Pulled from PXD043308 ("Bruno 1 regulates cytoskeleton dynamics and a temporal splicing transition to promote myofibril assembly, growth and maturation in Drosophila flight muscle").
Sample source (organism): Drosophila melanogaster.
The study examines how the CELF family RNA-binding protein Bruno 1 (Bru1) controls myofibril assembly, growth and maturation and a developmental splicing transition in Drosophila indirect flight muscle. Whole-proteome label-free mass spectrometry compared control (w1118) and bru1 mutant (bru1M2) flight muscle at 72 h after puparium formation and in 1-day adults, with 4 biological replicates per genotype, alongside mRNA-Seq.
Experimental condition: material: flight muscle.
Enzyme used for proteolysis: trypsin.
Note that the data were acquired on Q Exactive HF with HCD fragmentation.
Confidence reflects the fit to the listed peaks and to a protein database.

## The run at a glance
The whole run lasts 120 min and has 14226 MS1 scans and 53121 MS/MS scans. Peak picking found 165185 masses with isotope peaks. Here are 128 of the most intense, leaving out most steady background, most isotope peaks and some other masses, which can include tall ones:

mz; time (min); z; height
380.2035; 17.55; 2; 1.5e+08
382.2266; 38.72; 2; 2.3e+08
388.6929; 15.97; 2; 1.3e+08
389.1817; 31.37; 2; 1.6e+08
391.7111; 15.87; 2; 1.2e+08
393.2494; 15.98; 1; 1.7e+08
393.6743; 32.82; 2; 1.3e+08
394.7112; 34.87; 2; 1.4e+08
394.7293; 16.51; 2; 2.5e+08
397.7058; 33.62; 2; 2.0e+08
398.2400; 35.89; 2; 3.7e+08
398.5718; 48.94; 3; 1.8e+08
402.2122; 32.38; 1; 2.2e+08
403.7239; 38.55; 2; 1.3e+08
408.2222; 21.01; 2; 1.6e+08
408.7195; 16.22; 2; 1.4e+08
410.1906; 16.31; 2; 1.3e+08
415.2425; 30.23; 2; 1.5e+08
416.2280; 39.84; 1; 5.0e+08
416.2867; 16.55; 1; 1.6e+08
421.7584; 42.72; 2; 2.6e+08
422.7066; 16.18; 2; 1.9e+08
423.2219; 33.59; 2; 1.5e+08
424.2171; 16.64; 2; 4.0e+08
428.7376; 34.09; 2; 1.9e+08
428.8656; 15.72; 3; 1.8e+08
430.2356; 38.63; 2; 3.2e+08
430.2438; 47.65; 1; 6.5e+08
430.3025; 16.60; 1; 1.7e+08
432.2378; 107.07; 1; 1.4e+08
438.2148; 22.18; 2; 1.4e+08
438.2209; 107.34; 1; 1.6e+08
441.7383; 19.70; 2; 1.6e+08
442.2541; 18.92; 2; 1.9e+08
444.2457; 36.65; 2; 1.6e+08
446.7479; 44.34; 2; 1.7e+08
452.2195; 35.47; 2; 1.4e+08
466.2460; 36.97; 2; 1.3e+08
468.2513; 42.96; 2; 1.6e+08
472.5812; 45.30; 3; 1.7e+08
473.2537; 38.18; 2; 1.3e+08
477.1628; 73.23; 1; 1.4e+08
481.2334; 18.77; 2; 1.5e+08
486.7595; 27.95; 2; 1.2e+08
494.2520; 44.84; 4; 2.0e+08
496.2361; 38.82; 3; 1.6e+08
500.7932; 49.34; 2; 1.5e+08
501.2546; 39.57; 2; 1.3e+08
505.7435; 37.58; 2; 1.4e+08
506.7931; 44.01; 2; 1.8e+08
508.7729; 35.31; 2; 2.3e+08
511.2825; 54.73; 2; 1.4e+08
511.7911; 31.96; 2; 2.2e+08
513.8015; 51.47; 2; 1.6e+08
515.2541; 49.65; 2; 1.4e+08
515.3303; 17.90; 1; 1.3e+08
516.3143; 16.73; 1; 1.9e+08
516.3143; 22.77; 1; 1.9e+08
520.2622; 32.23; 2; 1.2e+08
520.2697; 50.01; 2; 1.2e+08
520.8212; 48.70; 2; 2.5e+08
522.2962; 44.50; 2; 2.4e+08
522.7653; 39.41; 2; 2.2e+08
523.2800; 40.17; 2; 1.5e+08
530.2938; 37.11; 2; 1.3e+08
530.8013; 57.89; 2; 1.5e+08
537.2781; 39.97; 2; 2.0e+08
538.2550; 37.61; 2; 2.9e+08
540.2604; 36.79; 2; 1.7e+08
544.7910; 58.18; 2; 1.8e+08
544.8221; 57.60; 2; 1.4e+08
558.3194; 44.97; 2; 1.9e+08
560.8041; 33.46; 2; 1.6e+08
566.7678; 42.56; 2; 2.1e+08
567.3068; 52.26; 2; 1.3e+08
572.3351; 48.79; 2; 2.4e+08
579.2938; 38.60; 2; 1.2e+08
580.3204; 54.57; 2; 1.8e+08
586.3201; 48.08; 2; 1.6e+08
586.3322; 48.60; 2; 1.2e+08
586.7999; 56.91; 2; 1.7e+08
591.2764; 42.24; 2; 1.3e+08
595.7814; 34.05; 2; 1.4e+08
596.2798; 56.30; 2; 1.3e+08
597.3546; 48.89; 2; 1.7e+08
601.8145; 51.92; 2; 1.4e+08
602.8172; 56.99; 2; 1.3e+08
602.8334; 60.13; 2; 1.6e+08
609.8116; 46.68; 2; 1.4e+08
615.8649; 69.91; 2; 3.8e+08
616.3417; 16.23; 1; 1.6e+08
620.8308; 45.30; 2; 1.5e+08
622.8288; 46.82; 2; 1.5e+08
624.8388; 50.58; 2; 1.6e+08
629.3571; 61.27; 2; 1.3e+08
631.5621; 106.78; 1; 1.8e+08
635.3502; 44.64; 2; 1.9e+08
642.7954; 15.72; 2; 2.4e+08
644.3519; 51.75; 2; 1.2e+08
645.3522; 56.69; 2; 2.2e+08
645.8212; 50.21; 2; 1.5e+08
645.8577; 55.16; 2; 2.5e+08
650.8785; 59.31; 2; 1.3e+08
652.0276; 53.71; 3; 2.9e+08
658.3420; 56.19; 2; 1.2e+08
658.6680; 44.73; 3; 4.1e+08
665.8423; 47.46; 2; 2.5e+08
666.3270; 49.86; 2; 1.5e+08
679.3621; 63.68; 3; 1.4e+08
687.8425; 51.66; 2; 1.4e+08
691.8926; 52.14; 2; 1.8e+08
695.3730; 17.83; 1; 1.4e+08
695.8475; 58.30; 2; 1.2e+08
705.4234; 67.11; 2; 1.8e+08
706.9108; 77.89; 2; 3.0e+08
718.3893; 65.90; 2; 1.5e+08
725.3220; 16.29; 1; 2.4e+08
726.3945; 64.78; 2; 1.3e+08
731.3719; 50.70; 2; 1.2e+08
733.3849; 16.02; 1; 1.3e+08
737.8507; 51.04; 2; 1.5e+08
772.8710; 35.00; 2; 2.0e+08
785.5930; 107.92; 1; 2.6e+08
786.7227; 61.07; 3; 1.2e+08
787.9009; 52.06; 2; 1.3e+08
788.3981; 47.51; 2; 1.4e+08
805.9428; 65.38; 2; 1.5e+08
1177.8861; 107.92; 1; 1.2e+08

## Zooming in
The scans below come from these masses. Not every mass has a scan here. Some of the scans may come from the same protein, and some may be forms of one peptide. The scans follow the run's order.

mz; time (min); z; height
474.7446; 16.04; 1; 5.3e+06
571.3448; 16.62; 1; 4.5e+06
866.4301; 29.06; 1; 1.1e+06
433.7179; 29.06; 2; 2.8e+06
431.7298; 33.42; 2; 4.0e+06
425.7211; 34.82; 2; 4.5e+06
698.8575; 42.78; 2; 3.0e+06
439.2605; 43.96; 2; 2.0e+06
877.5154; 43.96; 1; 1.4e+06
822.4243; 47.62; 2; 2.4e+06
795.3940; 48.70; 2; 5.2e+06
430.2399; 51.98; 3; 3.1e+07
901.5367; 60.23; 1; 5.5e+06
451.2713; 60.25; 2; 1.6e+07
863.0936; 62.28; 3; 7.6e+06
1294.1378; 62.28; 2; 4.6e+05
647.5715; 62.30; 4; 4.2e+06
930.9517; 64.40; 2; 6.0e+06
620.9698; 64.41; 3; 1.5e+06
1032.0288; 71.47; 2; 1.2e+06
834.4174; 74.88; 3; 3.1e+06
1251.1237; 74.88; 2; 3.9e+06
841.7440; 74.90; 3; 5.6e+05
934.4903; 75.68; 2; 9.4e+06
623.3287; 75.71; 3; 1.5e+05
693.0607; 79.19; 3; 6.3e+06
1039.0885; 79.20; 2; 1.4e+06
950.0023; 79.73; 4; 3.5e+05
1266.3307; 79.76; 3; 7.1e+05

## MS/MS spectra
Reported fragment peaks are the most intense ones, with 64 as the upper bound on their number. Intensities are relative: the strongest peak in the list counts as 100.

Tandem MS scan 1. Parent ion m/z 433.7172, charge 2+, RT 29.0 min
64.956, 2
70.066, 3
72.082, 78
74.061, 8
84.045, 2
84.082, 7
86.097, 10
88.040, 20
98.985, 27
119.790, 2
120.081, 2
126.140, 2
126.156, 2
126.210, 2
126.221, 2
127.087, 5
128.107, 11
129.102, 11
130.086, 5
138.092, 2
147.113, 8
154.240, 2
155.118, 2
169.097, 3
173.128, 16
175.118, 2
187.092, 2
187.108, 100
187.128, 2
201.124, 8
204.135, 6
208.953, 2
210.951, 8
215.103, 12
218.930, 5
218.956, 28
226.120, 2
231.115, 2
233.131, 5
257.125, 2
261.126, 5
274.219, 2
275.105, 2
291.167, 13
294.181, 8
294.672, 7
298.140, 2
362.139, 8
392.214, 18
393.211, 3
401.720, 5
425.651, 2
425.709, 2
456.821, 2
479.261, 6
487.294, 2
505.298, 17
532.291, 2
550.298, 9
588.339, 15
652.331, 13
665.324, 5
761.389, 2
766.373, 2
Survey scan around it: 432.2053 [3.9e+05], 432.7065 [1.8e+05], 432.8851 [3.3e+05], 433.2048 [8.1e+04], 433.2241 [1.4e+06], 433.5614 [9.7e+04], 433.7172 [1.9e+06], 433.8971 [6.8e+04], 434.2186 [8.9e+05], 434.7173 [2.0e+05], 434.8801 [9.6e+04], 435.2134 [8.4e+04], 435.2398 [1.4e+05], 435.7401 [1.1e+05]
Annotated peaks: 147.113 y(1) | 204.135 y(2) | 291.167 y(3) | 392.214 y(4) | 505.298 y(5) | 652.331 y(6) | 215.103 b(2) | 362.139 b(3) | 129.102 y(1)-H2O | 130.086 y(1)-NH3 | 588.339 y(6)-CH4SO | 298.140 b(3)-CH4SO | 88.040 a(1) | 187.108 a(2) | 401.720 p-CH4SO++ | 233.131 int M[+15.9949]L-CO | 261.126 int M[+15.9949]L | 72.082 imm(V) | 74.061 imm(T) | 84.082 imm(K-NH3) | 86.097 imm(L/I)
Candidate: DVM[+15.9949]LTSGK
Reliability: 99%
Protein: Fatty acid synthase (FASN1, B7Z001)
Looks chimeric with: VTDAGQFK, charge 2, m/z 433.22; its peaks: 201.124 b(2) | 294.181 y(2) | 479.261 y(4) | 550.298 y(5) | 665.324 y(6) | 766.373 y(7)

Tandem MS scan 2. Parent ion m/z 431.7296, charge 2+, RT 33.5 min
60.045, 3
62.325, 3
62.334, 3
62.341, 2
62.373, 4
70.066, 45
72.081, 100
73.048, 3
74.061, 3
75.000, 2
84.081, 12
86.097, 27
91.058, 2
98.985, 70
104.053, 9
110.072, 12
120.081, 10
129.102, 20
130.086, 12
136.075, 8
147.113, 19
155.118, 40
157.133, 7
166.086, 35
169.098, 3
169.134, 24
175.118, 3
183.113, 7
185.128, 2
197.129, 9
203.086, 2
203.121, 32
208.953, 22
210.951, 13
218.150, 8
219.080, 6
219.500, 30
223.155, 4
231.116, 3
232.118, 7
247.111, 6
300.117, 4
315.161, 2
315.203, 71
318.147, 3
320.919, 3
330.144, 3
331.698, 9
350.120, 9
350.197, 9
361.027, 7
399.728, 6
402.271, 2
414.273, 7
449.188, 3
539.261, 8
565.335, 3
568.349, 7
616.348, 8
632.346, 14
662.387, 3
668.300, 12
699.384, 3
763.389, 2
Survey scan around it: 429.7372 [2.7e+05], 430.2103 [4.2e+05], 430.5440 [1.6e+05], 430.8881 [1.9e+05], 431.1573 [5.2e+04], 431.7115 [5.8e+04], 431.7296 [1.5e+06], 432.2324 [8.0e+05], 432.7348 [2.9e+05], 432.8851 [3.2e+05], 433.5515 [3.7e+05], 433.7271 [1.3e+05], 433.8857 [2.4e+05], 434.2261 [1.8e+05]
Annotated peaks: 147.113 y(1) | 218.150 y(2) | 315.203 y(3) | 414.273 y(4) | 616.348 y(6) | 763.389 y(7) | 247.111 b(2) | 318.147 b(3) | 449.188 b(4) | 129.102 y(1)-H2O | 130.086 y(1)-NH3 | 699.384 y(7)-CH4SO | 183.113 b(2)-CH4SO | 399.728 p-CH4SO++ | 350.120 int M[+15.9949]AM | 70.066 imm(P) | 72.081 imm(V) | 84.081 imm(K-NH3) | 104.053 imm(M)
Candidate: VM[+15.9949]AMVPAK
Reliability: 65%
Lower-ranked matches: VMAM[+15.9949]VPAK (confidence 30%)
Same sequence; the site is what is uncertain.
Protein: Fatty acid synthase (FASN1, B7Z001)

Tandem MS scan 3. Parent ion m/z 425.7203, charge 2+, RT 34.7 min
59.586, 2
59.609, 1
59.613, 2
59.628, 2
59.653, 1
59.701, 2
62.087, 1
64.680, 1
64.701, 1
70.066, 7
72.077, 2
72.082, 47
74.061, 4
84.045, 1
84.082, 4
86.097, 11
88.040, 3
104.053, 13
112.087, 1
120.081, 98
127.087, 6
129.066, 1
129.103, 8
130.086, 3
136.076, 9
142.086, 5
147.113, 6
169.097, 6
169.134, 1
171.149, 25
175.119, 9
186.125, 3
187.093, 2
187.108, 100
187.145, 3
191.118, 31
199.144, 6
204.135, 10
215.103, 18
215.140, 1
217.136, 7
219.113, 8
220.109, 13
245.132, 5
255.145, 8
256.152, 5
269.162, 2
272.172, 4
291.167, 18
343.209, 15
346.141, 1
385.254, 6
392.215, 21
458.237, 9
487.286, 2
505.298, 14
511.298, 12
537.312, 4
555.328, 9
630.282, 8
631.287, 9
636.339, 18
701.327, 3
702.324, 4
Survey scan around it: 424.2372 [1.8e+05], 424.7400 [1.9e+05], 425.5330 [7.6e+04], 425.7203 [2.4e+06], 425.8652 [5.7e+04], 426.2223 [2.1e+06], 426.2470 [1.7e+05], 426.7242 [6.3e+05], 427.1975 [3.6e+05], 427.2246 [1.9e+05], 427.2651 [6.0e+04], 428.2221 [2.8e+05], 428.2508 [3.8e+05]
Against scan 1, this peptide measures about 15.99 Da lighter. The peaks in common include that scan's b(2), y(1), y(2), y(3), y(4) and y(5). Moved by the same mass: that scan's b(3) to 346.141, y(6) to 636.339.
Annotated peaks: 147.113 y(1) | 204.135 y(2) | 291.167 y(3) | 392.215 y(4) | 505.298 y(5) | 636.339 y(6) | 215.103 b(2) | 346.141 b(3) | 129.103 y(1)-H2O | 130.086 y(1)-NH3 | 186.125 y(2)-H2O | 487.286 y(5)-H2O | 88.040 a(1) | 187.108 a(2) | 187.145 int LT-CO | 215.140 int LT | 217.136 int ML-CO | 245.132 int ML | 72.082 imm(V) | 74.061 imm(T) | 84.082 imm(K-NH3) | 86.097 imm(L/I) | 104.053 imm(M)
Candidate: DVMLTSGK
Reliability: 99%
Protein: Fatty acid synthase (FASN1, B7Z001)

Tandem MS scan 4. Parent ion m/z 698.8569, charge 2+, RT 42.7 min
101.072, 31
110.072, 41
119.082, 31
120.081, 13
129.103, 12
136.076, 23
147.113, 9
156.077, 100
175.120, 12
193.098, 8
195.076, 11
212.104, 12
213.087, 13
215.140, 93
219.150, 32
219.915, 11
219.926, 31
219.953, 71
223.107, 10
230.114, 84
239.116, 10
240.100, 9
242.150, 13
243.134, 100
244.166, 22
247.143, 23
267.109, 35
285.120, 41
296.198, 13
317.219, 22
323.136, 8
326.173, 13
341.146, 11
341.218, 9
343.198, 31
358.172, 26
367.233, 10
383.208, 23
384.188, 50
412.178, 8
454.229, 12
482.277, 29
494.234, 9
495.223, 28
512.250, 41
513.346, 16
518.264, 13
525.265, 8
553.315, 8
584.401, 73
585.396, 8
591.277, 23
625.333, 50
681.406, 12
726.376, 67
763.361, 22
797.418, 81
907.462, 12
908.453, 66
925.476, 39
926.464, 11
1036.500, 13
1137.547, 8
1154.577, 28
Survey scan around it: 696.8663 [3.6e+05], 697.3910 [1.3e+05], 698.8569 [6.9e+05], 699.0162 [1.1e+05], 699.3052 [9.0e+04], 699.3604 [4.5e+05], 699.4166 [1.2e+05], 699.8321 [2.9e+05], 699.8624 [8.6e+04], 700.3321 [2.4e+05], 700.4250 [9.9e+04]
Annotated peaks: 156.077 y(1) | 285.120 y(2) | 384.188 y(3) | 512.250 y(4) | 625.333 y(5) | 726.376 y(6) | 797.418 y(7) | 925.476 y(8) | 1154.577 y(10) | 243.134 b(2) | 267.109 y(2)-H2O | 494.234 y(4)-H2O | 495.223 y(4)-NH3 | 907.462 y(8)-H2O | 908.453 y(8)-NH3 | 1036.500 y(9)-NH3 | 518.264 y(9)-H2O++ | 1137.547 y(10)-NH3 | 326.173 b(3)-H2O | 454.229 b(4)-H2O | 215.140 a(2) | 212.104 int TQ-H2O | 230.114 int TQ | 242.150 int LQ | 341.218 int LQV | 343.198 int TLQ | 358.172 int TQQ | 101.072 imm(Q) | 110.072 imm(H)
Candidate: LETQQATLQVEH
Reliability: 99%
Protein: Fatty acid synthase (FASN1, B7Z001)

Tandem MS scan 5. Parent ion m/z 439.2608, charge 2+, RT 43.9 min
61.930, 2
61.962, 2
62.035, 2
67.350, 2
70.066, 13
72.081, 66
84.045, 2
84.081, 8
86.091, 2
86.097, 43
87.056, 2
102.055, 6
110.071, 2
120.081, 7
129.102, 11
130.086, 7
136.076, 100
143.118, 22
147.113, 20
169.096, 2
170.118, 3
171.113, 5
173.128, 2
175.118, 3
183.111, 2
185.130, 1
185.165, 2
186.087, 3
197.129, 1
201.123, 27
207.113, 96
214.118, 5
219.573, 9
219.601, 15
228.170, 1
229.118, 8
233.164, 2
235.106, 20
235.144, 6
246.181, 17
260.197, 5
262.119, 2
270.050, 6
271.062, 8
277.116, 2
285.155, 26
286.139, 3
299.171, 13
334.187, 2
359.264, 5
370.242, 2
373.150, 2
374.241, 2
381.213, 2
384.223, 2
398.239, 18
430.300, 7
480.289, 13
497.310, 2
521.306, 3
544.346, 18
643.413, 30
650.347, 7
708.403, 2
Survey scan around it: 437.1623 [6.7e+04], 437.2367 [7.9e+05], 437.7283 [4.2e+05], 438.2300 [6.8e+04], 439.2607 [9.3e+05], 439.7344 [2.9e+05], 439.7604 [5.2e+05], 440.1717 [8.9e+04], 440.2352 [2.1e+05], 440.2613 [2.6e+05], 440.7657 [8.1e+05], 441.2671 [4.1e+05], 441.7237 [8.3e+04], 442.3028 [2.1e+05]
Annotated peaks: 147.113 y(1) | 246.181 y(2) | 359.264 y(3) | 430.300 y(4) | 544.346 y(5) | 643.413 y(6) | 235.106 b(2) | 129.102 y(1)-H2O | 130.086 y(1)-NH3 | 228.170 y(2)-H2O | 207.113 a(2) | 185.130 int AL | 186.087 int NA | 214.118 int VN | 285.155 int VNA | 299.171 int NAL | 398.239 int VNAL | 72.081 imm(V) | 84.081 imm(K-NH3) | 86.097 imm(L/I) | 87.056 imm(N) | 136.076 imm(Y)
Candidate: AYVNALVK
Reliability: 99%
Protein: Fatty acid synthase (FASN1, B7Z001)

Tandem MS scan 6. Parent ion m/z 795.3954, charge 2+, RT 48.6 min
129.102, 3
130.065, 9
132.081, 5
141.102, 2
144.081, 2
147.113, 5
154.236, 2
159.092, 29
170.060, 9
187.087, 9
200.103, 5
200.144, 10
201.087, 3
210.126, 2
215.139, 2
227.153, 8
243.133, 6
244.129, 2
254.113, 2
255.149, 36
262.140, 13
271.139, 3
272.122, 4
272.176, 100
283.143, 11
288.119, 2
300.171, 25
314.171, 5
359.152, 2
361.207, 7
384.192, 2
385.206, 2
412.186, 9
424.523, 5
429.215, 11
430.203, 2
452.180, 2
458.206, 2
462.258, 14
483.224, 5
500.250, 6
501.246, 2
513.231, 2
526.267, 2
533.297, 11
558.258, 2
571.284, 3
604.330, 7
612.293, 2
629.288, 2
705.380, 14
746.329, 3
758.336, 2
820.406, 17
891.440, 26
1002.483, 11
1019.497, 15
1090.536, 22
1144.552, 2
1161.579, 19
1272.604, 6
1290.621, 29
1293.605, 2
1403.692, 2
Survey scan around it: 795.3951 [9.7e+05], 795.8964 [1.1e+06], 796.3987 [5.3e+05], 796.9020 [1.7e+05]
Annotated peaks: 147.113 y(1) | 262.140 y(2) | 361.207 y(3) | 462.258 y(4) | 533.297 y(5) | 604.330 y(6) | 705.380 y(7) | 820.406 y(8) | 891.440 y(9) | 1019.497 y(10) | 1090.536 y(11) | 1161.579 y(12) | 1290.621 y(13) | 1403.692 y(14) | 300.171 b(2) | 429.215 b(3) | 500.250 b(4) | 571.284 b(5) | 129.102 y(1)-H2O | 244.129 y(2)-H2O | 1002.483 y(10)-NH3 | 501.246 y(10)-H2O++ | 1144.552 y(12)-NH3 | 1272.604 y(13)-H2O | 272.176 a(2) | 200.103 int AQ | 201.087 int EA | 215.139 int IE-CO | 243.133 int IE | 254.113 int EAA-H2O | 271.139 int AAQ | 272.122 int EAA | 288.119 int ADT | 314.171 int IEA | 385.206 int IEAA | 159.092 imm(W)
Candidate: WIEAAQADTAATVDK
Reliability: 99%
Protein: Fatty acid synthase (FASN1, B7Z001)

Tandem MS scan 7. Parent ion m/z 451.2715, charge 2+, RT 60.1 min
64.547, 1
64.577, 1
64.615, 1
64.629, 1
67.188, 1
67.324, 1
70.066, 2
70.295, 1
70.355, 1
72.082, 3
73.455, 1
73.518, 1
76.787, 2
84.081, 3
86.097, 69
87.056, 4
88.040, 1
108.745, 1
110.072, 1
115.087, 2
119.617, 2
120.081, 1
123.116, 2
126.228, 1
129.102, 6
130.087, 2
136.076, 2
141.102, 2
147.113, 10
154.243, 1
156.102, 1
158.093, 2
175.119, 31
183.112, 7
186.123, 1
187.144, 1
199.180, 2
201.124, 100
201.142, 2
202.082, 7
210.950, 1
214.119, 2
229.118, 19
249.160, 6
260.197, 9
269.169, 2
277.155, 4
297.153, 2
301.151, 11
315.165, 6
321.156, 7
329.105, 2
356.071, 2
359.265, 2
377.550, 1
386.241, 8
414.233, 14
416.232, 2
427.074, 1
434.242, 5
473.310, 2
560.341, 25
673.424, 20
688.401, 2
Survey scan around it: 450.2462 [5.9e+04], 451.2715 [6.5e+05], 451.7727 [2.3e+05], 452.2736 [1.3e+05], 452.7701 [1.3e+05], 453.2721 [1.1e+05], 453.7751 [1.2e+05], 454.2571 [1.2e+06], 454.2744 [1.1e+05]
Annotated peaks: 147.113 y(1) | 260.197 y(2) | 359.265 y(3) | 473.310 y(4) | 560.341 y(5) | 673.424 y(6) | 229.118 b(2) | 129.102 y(1)-H2O | 130.087 y(1)-NH3 | 88.040 a(1) | 201.124 a(2) | 186.123 int NV-CO | 202.082 int SN | 214.119 int NV | 297.153 int ISN-H2O | 301.151 int SNV | 315.165 int ISN | 414.233 int ISNV | 72.082 imm(V) | 84.081 imm(K-NH3) | 86.097 imm(L/I) | 87.056 imm(N)
Candidate: DLISNVLK
Reliability: 99%
Protein: Fatty acid synthase (FASN1, B7Z001)

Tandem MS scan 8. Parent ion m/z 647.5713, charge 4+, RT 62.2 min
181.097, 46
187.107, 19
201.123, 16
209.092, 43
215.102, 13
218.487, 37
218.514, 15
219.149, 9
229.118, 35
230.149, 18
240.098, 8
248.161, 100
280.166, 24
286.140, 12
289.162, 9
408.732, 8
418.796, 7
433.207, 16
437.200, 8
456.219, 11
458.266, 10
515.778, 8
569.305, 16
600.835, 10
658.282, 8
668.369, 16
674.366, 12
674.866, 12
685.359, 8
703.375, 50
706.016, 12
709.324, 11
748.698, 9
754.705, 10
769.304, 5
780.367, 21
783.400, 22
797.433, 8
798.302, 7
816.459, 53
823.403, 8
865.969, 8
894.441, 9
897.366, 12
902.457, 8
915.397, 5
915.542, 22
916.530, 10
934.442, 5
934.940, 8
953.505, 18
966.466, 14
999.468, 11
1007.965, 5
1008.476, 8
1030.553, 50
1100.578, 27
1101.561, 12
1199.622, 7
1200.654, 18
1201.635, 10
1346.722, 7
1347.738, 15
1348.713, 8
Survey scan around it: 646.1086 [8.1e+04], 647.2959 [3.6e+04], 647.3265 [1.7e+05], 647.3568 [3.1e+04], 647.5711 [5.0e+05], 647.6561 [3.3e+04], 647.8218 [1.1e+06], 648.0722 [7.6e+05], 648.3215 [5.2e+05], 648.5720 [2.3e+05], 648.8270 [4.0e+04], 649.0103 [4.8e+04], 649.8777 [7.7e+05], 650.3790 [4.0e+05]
Annotated peaks: 248.161 y(2) | 703.375 y(6) | 816.459 y(7) | 408.732 y(7)++ | 915.542 y(8) | 458.266 y(8)++ | 1030.553 y(9) | 515.778 y(9)++ | 1200.654 y(11) | 600.835 y(11)++ | 1347.738 y(12) | 674.366 y(12)++ | 797.433 y(14)++ | 865.969 y(15)++ | 754.705 y(19)+++ | 230.149 y(2)-H2O | 685.359 y(6)-H2O | 209.092 b(2)-H2O | 437.200 b(4)-H2O | 934.442 b(16)-NH3++ | 187.107 int DV-CO | 201.123 int LS | 215.102 int DV | 229.118 int VE | 286.140 int GID | 433.207 int FGID | 456.219 int SRPD | 674.866 y(12)++ isotope | 934.940 b(16)-NH3++ isotope
Candidate: EPVEQNC[+57.0215]HFVFGIDVLSRPDTK
Reliability: 90%
Protein: Fatty acid synthase (FASN1, B7Z001)

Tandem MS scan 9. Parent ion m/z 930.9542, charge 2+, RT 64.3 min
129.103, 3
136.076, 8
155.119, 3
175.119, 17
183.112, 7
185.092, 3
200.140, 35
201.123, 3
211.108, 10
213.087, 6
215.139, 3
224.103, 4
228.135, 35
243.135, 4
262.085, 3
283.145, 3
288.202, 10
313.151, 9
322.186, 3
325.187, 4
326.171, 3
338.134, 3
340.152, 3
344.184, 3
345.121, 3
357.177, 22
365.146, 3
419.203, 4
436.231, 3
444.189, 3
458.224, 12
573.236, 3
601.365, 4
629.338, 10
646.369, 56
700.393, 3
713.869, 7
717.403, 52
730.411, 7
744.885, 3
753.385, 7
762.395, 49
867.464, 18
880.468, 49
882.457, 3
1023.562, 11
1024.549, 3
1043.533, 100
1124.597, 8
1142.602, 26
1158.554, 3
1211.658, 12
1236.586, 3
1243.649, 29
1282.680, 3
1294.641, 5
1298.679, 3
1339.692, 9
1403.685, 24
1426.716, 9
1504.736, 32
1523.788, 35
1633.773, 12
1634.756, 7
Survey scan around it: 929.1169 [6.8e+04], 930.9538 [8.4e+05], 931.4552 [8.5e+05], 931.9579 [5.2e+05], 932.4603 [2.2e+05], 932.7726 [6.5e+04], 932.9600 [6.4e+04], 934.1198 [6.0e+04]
Annotated peaks: 175.119 y(1) | 322.186 y(2) | 436.231 y(3) | 646.369 y(5) | 717.403 y(6) | 880.468 y(7) | 1043.533 y(8) | 1142.602 y(9) | 1243.649 y(10) | 1403.685 y(11) | 1504.736 y(12) | 1633.773 y(13) | 228.135 b(2) | 357.177 b(3) | 458.224 b(4) | 419.203 y(3)-NH3 | 629.338 y(5)-NH3 | 211.108 b(2)-NH3 | 340.152 b(3)-NH3 | 200.140 a(2) | 183.112 int TV-H2O | 201.123 int TV | 215.139 int LE-CO | 243.135 int LE | 262.085 int TC[+57.0215] | 325.187 int PIN | 326.171 int LET-H2O | 344.184 int LET | 136.076 imm(Y)
Candidate: NLETC[+57.0215]TVYYAPINFR
Reliability: 99%
Protein: Fatty acid synthase (FASN1, B7Z001)

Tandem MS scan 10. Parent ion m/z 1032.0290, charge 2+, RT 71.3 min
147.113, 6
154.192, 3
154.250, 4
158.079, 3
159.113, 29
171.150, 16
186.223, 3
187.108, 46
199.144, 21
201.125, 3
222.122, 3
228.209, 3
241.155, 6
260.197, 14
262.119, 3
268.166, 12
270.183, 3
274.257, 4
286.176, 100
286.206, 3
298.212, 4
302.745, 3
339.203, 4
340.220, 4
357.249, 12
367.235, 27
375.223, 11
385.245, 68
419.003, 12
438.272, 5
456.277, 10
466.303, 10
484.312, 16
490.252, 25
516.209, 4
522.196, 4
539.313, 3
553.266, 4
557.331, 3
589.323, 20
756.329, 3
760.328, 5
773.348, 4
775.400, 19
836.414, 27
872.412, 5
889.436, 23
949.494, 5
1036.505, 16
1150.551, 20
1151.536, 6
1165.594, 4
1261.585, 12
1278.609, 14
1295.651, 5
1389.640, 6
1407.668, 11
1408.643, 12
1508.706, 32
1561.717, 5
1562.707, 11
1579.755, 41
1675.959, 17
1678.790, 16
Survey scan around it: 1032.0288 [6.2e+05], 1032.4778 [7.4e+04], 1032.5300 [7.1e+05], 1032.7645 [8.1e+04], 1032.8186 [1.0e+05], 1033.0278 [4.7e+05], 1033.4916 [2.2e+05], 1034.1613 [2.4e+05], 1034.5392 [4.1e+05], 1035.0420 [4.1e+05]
Annotated peaks: 147.113 y(1) | 260.197 y(2) | 375.223 y(3) | 490.252 y(4) | 589.323 y(5) | 775.400 y(6) | 889.436 y(7) | 1036.505 y(8) | 1150.551 y(9) | 1278.609 y(10) | 1407.668 y(11) | 1508.706 y(12) | 1579.755 y(13) | 1678.790 y(14) | 187.108 b(2) | 286.176 b(3) | 385.245 b(4) | 484.312 b(5) | 872.412 y(7)-NH3 | 1261.585 y(10)-NH3 | 1389.640 y(11)-H2O | 1561.717 y(13)-H2O | 1562.707 y(13)-NH3 | 268.166 b(3)-H2O | 367.235 b(4)-H2O | 466.303 b(5)-H2O | 159.113 a(2) | 357.249 a(4) | 171.150 int VV-CO | 199.144 int VV | 262.119 int NF | 270.183 int VVA | 298.212 int VVV | 516.209 int WVDD
Candidate: SVVVVATEQNFNWVDDLK
Reliability: 99%
Protein: Fatty acid synthase (FASN1, B7Z001)

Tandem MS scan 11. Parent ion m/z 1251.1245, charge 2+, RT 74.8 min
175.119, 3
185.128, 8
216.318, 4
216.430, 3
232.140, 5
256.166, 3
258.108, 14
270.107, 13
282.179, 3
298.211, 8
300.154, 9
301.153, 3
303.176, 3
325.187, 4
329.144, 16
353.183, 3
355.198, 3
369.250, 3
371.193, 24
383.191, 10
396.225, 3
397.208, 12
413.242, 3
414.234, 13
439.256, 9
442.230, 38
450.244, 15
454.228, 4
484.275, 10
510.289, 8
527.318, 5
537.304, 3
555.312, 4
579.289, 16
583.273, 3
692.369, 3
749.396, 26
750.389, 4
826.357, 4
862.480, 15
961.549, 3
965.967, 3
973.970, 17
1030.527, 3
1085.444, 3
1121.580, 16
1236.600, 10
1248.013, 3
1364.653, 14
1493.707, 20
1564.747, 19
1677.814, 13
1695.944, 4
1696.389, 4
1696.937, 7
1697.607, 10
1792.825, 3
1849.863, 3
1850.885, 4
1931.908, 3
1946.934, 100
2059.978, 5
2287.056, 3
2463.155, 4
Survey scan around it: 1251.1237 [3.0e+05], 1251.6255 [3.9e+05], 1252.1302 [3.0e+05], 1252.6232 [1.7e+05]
Annotated peaks: 175.119 y(1) | 232.140 y(2) | 303.176 y(3) | 450.244 y(4) | 579.289 y(5) | 692.369 y(6) | 749.396 y(7) | 862.480 y(8) | 961.549 y(9) | 1121.580 y(10) | 1236.600 y(11) | 1364.653 y(12) | 1493.707 y(13) | 1564.747 y(14) | 1677.814 y(15) | 1792.825 y(16) | 1849.863 y(17) | 1946.934 y(18) | 973.970 y(18)++ | 2059.978 y(19) | 1030.527 y(19)++ | 185.128 b(2) | 256.166 b(3) | 371.193 b(4) | 442.230 b(5) | 555.312 b(6) | 353.183 b(4)-H2O | 537.304 b(6)-H2O | 414.234 a(5) | 527.318 a(6) | 258.108 int EQ | 270.107 int PGD | 282.179 int ALP | 300.154 int DAL | 329.144 int AEQ | 383.191 int LPGD | 397.208 int DALP | 413.242 int LGLE | 454.228 int PGDLA | 583.273 int PGDLAE
Candidate: LAADALPGDLAEQDC[+57.0215]VLGLEFAGR
Reliability: 99%
Protein: Fatty acid synthase (FASN1, B7Z001)

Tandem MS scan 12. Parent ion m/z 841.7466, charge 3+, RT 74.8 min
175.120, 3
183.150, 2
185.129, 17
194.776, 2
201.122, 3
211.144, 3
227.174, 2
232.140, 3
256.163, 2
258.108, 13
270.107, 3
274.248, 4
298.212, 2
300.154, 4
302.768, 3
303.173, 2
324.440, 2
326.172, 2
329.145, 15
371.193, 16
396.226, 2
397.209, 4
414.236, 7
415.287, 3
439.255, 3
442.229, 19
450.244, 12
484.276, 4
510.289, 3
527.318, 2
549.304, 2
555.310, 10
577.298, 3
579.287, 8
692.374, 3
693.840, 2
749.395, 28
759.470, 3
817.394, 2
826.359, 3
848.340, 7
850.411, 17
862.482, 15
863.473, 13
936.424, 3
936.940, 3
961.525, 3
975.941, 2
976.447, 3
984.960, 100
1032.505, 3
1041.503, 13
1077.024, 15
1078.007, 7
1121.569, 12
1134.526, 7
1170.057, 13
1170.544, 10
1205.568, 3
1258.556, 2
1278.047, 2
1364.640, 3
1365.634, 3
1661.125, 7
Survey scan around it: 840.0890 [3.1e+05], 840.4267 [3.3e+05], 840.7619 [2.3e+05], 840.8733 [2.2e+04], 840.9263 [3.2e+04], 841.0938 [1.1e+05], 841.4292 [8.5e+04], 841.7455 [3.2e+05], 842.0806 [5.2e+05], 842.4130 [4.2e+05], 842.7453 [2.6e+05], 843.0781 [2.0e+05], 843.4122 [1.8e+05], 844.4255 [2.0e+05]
Compared with scan 11, the neutral mass is about 21.98 Da heavier. The peaks in common include that scan's y(3), y(4), y(5), y(6), y(7), y(8), y(10) and y(12). Moved by the same mass, divided by the ion's charge: that scan's y(18)++ to 984.960, y(19)++ to 1041.503.
Annotated peaks: 175.120 y(1) | 232.140 y(2) | 303.173 y(3) | 450.244 y(4) | 579.287 y(5) | 692.374 y(6) | 749.395 y(7) | 862.482 y(8) | 1121.569 y(10) | 1364.640 y(12) | 850.411 y(15)++ | 936.424 y(17)++ | 984.960 y(18)++ | 1041.503 y(19)++ | 1077.024 y(20)++ | 1134.526 y(21)++ | 1170.057 y(22)++ | 1205.568 y(23)++ | 185.129 b(2) | 256.163 b(3) | 371.193 b(4) | 442.229 b(5) | 555.310 b(6) | 975.941 y(18)-H2O++ | 976.447 y(18)-NH3++ | 1032.505 y(19)-H2O++ | 414.236 a(5) | 527.318 a(6) | 183.150 int LP-CO | 211.144 int LP | 258.108 int AAD | 270.107 int PGD | 300.154 int DAL | 329.145 int AADA | 397.209 int DALP | 1365.634 y(12) isotope
Candidate: LAADALPGDLAEQDC[+57.0215]VLGLEFAGR with a sodium ion in place of a proton (+21.982 Da) (unlocalised)
Reliability: 90%
Protein: Fatty acid synthase (FASN1, B7Z001)

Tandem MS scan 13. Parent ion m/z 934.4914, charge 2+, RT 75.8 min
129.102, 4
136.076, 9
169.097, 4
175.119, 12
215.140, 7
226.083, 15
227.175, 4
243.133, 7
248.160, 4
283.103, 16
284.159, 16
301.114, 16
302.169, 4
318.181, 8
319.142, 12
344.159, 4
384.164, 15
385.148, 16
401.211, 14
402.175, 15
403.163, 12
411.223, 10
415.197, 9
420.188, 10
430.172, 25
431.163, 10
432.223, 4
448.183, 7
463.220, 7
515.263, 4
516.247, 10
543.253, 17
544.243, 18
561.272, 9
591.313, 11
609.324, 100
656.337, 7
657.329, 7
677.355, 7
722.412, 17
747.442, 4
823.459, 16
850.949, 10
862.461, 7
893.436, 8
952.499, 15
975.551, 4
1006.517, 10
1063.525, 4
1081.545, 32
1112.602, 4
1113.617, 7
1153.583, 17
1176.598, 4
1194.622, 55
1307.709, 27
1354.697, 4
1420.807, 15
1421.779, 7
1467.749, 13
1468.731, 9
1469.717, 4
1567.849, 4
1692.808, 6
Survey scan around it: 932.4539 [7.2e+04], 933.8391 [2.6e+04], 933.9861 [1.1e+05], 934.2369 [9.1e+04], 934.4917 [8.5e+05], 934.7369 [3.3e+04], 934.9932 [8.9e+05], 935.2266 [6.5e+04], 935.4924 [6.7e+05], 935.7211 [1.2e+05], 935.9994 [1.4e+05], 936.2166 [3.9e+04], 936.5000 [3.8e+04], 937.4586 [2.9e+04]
Annotated peaks: 248.160 y(2) | 411.223 y(3) | 609.324 y(5) | 722.412 y(6) | 823.459 y(7) | 952.499 y(8) | 1081.545 y(9) | 1194.622 y(10) | 1307.709 y(11) | 1420.807 y(12) | 1567.849 y(13) | 301.114 b(3) | 448.183 b(4) | 561.272 b(5) | 129.102 y(1)-H2O | 591.313 y(5)-H2O | 1063.525 y(9)-H2O | 1176.598 y(10)-H2O | 226.083 b(2)-H2O | 283.103 b(3)-H2O | 430.172 b(4)-H2O | 431.163 b(4)-NH3 | 543.253 b(5)-H2O | 544.243 b(5)-NH3 | 656.337 b(6)-H2O | 657.329 b(6)-NH3 | 420.188 a(4) | 215.140 int TL | 227.175 int LI | 243.133 int LE | 318.181 int GFL | 319.142 int NGF | 432.223 int NGFL | 463.220 int PTYT | 136.076 imm(Y)
Candidate: ENGFLILEETLPTYTK
Reliability: 99%
Protein: Fatty acid synthase (FASN1, B7Z001)

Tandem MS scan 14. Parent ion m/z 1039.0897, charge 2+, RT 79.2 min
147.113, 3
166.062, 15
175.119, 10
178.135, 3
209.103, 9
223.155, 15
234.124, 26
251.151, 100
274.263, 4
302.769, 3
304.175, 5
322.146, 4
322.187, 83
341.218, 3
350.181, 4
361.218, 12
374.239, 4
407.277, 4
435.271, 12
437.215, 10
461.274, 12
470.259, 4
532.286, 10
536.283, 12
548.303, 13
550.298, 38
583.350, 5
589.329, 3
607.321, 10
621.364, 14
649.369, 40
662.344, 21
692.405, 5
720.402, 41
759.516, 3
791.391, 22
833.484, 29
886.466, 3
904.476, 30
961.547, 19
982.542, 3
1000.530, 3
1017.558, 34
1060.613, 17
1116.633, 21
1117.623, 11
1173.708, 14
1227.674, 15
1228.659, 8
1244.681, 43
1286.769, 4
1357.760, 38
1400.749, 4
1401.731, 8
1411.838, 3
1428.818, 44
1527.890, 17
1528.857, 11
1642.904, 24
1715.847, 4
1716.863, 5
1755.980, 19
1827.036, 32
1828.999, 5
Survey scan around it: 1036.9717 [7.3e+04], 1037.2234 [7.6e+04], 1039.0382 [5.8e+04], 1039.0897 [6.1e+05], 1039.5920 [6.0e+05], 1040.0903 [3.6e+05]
Annotated peaks: 147.113 y(1) | 374.239 y(4) | 461.274 y(5) | 548.303 y(6) | 662.344 y(7) | 791.391 y(8) | 904.476 y(9) | 1017.558 y(10) | 1116.633 y(11) | 1244.681 y(12) | 1357.760 y(13) | 1428.818 y(14) | 1527.890 y(15) | 1642.904 y(16) | 1755.980 y(17) | 1827.036 y(18) | 982.542 y(19)++ | 251.151 b(2) | 322.187 b(3) | 435.271 b(4) | 550.298 b(5) | 649.369 b(6) | 720.402 b(7) | 833.484 b(8) | 961.547 b(9) | 1060.613 b(10) | 1173.708 b(11) | 1286.769 b(12) | 886.466 y(9)-H2O | 1000.530 y(10)-NH3 | 1227.674 y(12)-NH3 | 304.175 b(3)-H2O | 532.286 b(5)-H2O | 223.155 a(2) | 407.277 a(4) | 692.405 a(7) | 209.103 int HA | 341.218 int IQV | 437.215 int HALD | 470.259 int IIEN
Candidate: LHALDVAIQVIIENSSGAVK
Reliability: 99%
Protein: Fatty acid synthase (FASN1, B7Z001)

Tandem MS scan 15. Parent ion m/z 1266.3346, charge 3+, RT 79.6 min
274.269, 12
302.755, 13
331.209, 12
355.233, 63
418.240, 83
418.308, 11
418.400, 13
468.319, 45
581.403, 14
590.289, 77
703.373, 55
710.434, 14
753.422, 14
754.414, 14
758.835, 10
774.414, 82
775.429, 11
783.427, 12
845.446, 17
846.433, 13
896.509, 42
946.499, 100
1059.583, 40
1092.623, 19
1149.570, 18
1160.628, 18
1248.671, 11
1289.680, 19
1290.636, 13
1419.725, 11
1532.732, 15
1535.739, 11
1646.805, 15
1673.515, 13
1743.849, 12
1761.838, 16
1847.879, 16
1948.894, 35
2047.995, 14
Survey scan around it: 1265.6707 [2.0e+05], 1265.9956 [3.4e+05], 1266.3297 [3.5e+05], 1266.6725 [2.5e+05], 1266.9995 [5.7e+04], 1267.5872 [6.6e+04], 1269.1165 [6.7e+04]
Annotated peaks: 331.209 y(3) | 418.240 y(4) | 590.289 y(6) | 703.373 y(7) | 774.414 y(8) | 845.446 y(9) | 946.499 y(10) | 1059.583 y(11) | 1160.628 y(12) | 1289.680 y(13) | 1532.732 y(15) | 1646.805 y(16) | 1847.879 y(18) | 1948.894 y(19) | 2047.995 y(20) | 355.233 b(3) | 468.319 b(4) | 581.403 b(5) | 710.434 b(6) | 896.509 b(8) | 1092.623 b(10)
Candidate: LLQIIEGEPVLTGDVAVVTSNNNEETITAALGDSGVR picked at isotope +2
Reliability: 99%
Protein: Fatty acid synthase (FASN1, B7Z001)

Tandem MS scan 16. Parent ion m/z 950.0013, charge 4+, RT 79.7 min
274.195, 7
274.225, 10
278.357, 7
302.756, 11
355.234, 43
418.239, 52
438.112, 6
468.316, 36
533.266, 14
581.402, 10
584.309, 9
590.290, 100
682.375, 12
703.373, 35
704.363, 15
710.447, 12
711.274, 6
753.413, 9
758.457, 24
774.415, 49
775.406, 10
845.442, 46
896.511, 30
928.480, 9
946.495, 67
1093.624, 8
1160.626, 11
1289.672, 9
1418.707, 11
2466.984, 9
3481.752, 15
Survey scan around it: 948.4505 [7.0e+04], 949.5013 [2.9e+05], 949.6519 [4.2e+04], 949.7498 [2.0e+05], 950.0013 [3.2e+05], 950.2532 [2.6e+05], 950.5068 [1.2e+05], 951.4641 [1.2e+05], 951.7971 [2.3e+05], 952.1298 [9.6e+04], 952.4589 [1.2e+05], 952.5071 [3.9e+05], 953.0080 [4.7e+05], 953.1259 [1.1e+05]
Annotated peaks: 418.239 y(4) | 533.266 y(5) | 590.290 y(6) | 703.373 y(7) | 774.415 y(8) | 845.442 y(9) | 946.495 y(10) | 1160.626 y(12) | 1289.672 y(13) | 1418.707 y(14) | 355.234 b(3) | 468.316 b(4) | 581.402 b(5) | 710.447 b(6) | 896.511 b(8) | 928.480 y(10)-H2O
Candidate: LLQIIEGEPVLTGDVAVVTSNNNEETITAALGDSGVR picked at isotope +2
Reliability: 85%
Lower-ranked matches: something unlisted (confidence 15%)
Protein: Fatty acid synthase (FASN1, B7Z001)

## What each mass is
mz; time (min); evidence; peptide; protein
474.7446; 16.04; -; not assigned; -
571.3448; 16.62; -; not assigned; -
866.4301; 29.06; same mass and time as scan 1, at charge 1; DVM[+15.9949]LTSGK; FASN1
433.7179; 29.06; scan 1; DVM[+15.9949]LTSGK; FASN1
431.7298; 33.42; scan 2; VM[+15.9949]AMVPAK (site uncertain); FASN1
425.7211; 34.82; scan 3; DVMLTSGK; FASN1
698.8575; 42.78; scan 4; LETQQATLQVEH; FASN1
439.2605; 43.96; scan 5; AYVNALVK; FASN1
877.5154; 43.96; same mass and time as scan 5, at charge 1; AYVNALVK; FASN1
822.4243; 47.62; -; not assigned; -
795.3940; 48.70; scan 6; WIEAAQADTAATVDK; FASN1
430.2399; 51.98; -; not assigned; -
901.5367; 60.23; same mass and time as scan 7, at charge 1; DLISNVLK; FASN1
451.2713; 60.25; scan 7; DLISNVLK; FASN1
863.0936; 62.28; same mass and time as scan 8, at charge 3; EPVEQNC[+57.0215]HFVFGIDVLSRPDTK; FASN1
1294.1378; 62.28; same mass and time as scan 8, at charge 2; EPVEQNC[+57.0215]HFVFGIDVLSRPDTK; FASN1
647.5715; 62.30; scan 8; EPVEQNC[+57.0215]HFVFGIDVLSRPDTK; FASN1
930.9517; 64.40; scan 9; NLETC[+57.0215]TVYYAPINFR; FASN1
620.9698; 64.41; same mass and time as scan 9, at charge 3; NLETC[+57.0215]TVYYAPINFR; FASN1
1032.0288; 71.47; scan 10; SVVVVATEQNFNWVDDLK; FASN1
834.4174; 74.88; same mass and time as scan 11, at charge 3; LAADALPGDLAEQDC[+57.0215]VLGLEFAGR; FASN1
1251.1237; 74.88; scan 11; LAADALPGDLAEQDC[+57.0215]VLGLEFAGR; FASN1
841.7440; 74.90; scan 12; LAADALPGDLAEQDC[+57.0215]VLGLEFAGR with a sodium ion in place of a proton (+21.982 Da); the site is not settled; FASN1
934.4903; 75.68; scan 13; ENGFLILEETLPTYTK; FASN1
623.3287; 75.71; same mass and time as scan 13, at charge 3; ENGFLILEETLPTYTK; FASN1
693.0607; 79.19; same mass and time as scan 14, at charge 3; LHALDVAIQVIIENSSGAVK; FASN1
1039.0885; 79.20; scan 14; LHALDVAIQVIIENSSGAVK; FASN1
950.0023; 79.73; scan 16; LLQIIEGEPVLTGDVAVVTSNNNEETITAALGDSGVR picked at isotope +2; FASN1
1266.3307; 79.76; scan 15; LLQIIEGEPVLTGDVAVVTSNNNEETITAALGDSGVR picked at isotope +2; FASN1

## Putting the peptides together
- Scans 1, 2, 3, 4, 5, 6, 7, 8, 9, 10, 11, 12, 13, 14, 15 and 16: 13 peptides of Fatty acid synthase (FASN1, B7Z001). These scans cover residues 1273-1292, 1312-1348, 1357-1378, 1389-1404, 1443-1460, 1528-1535, 1547-1566, 1574-1635 and 1642-1649 of its 2540 residues.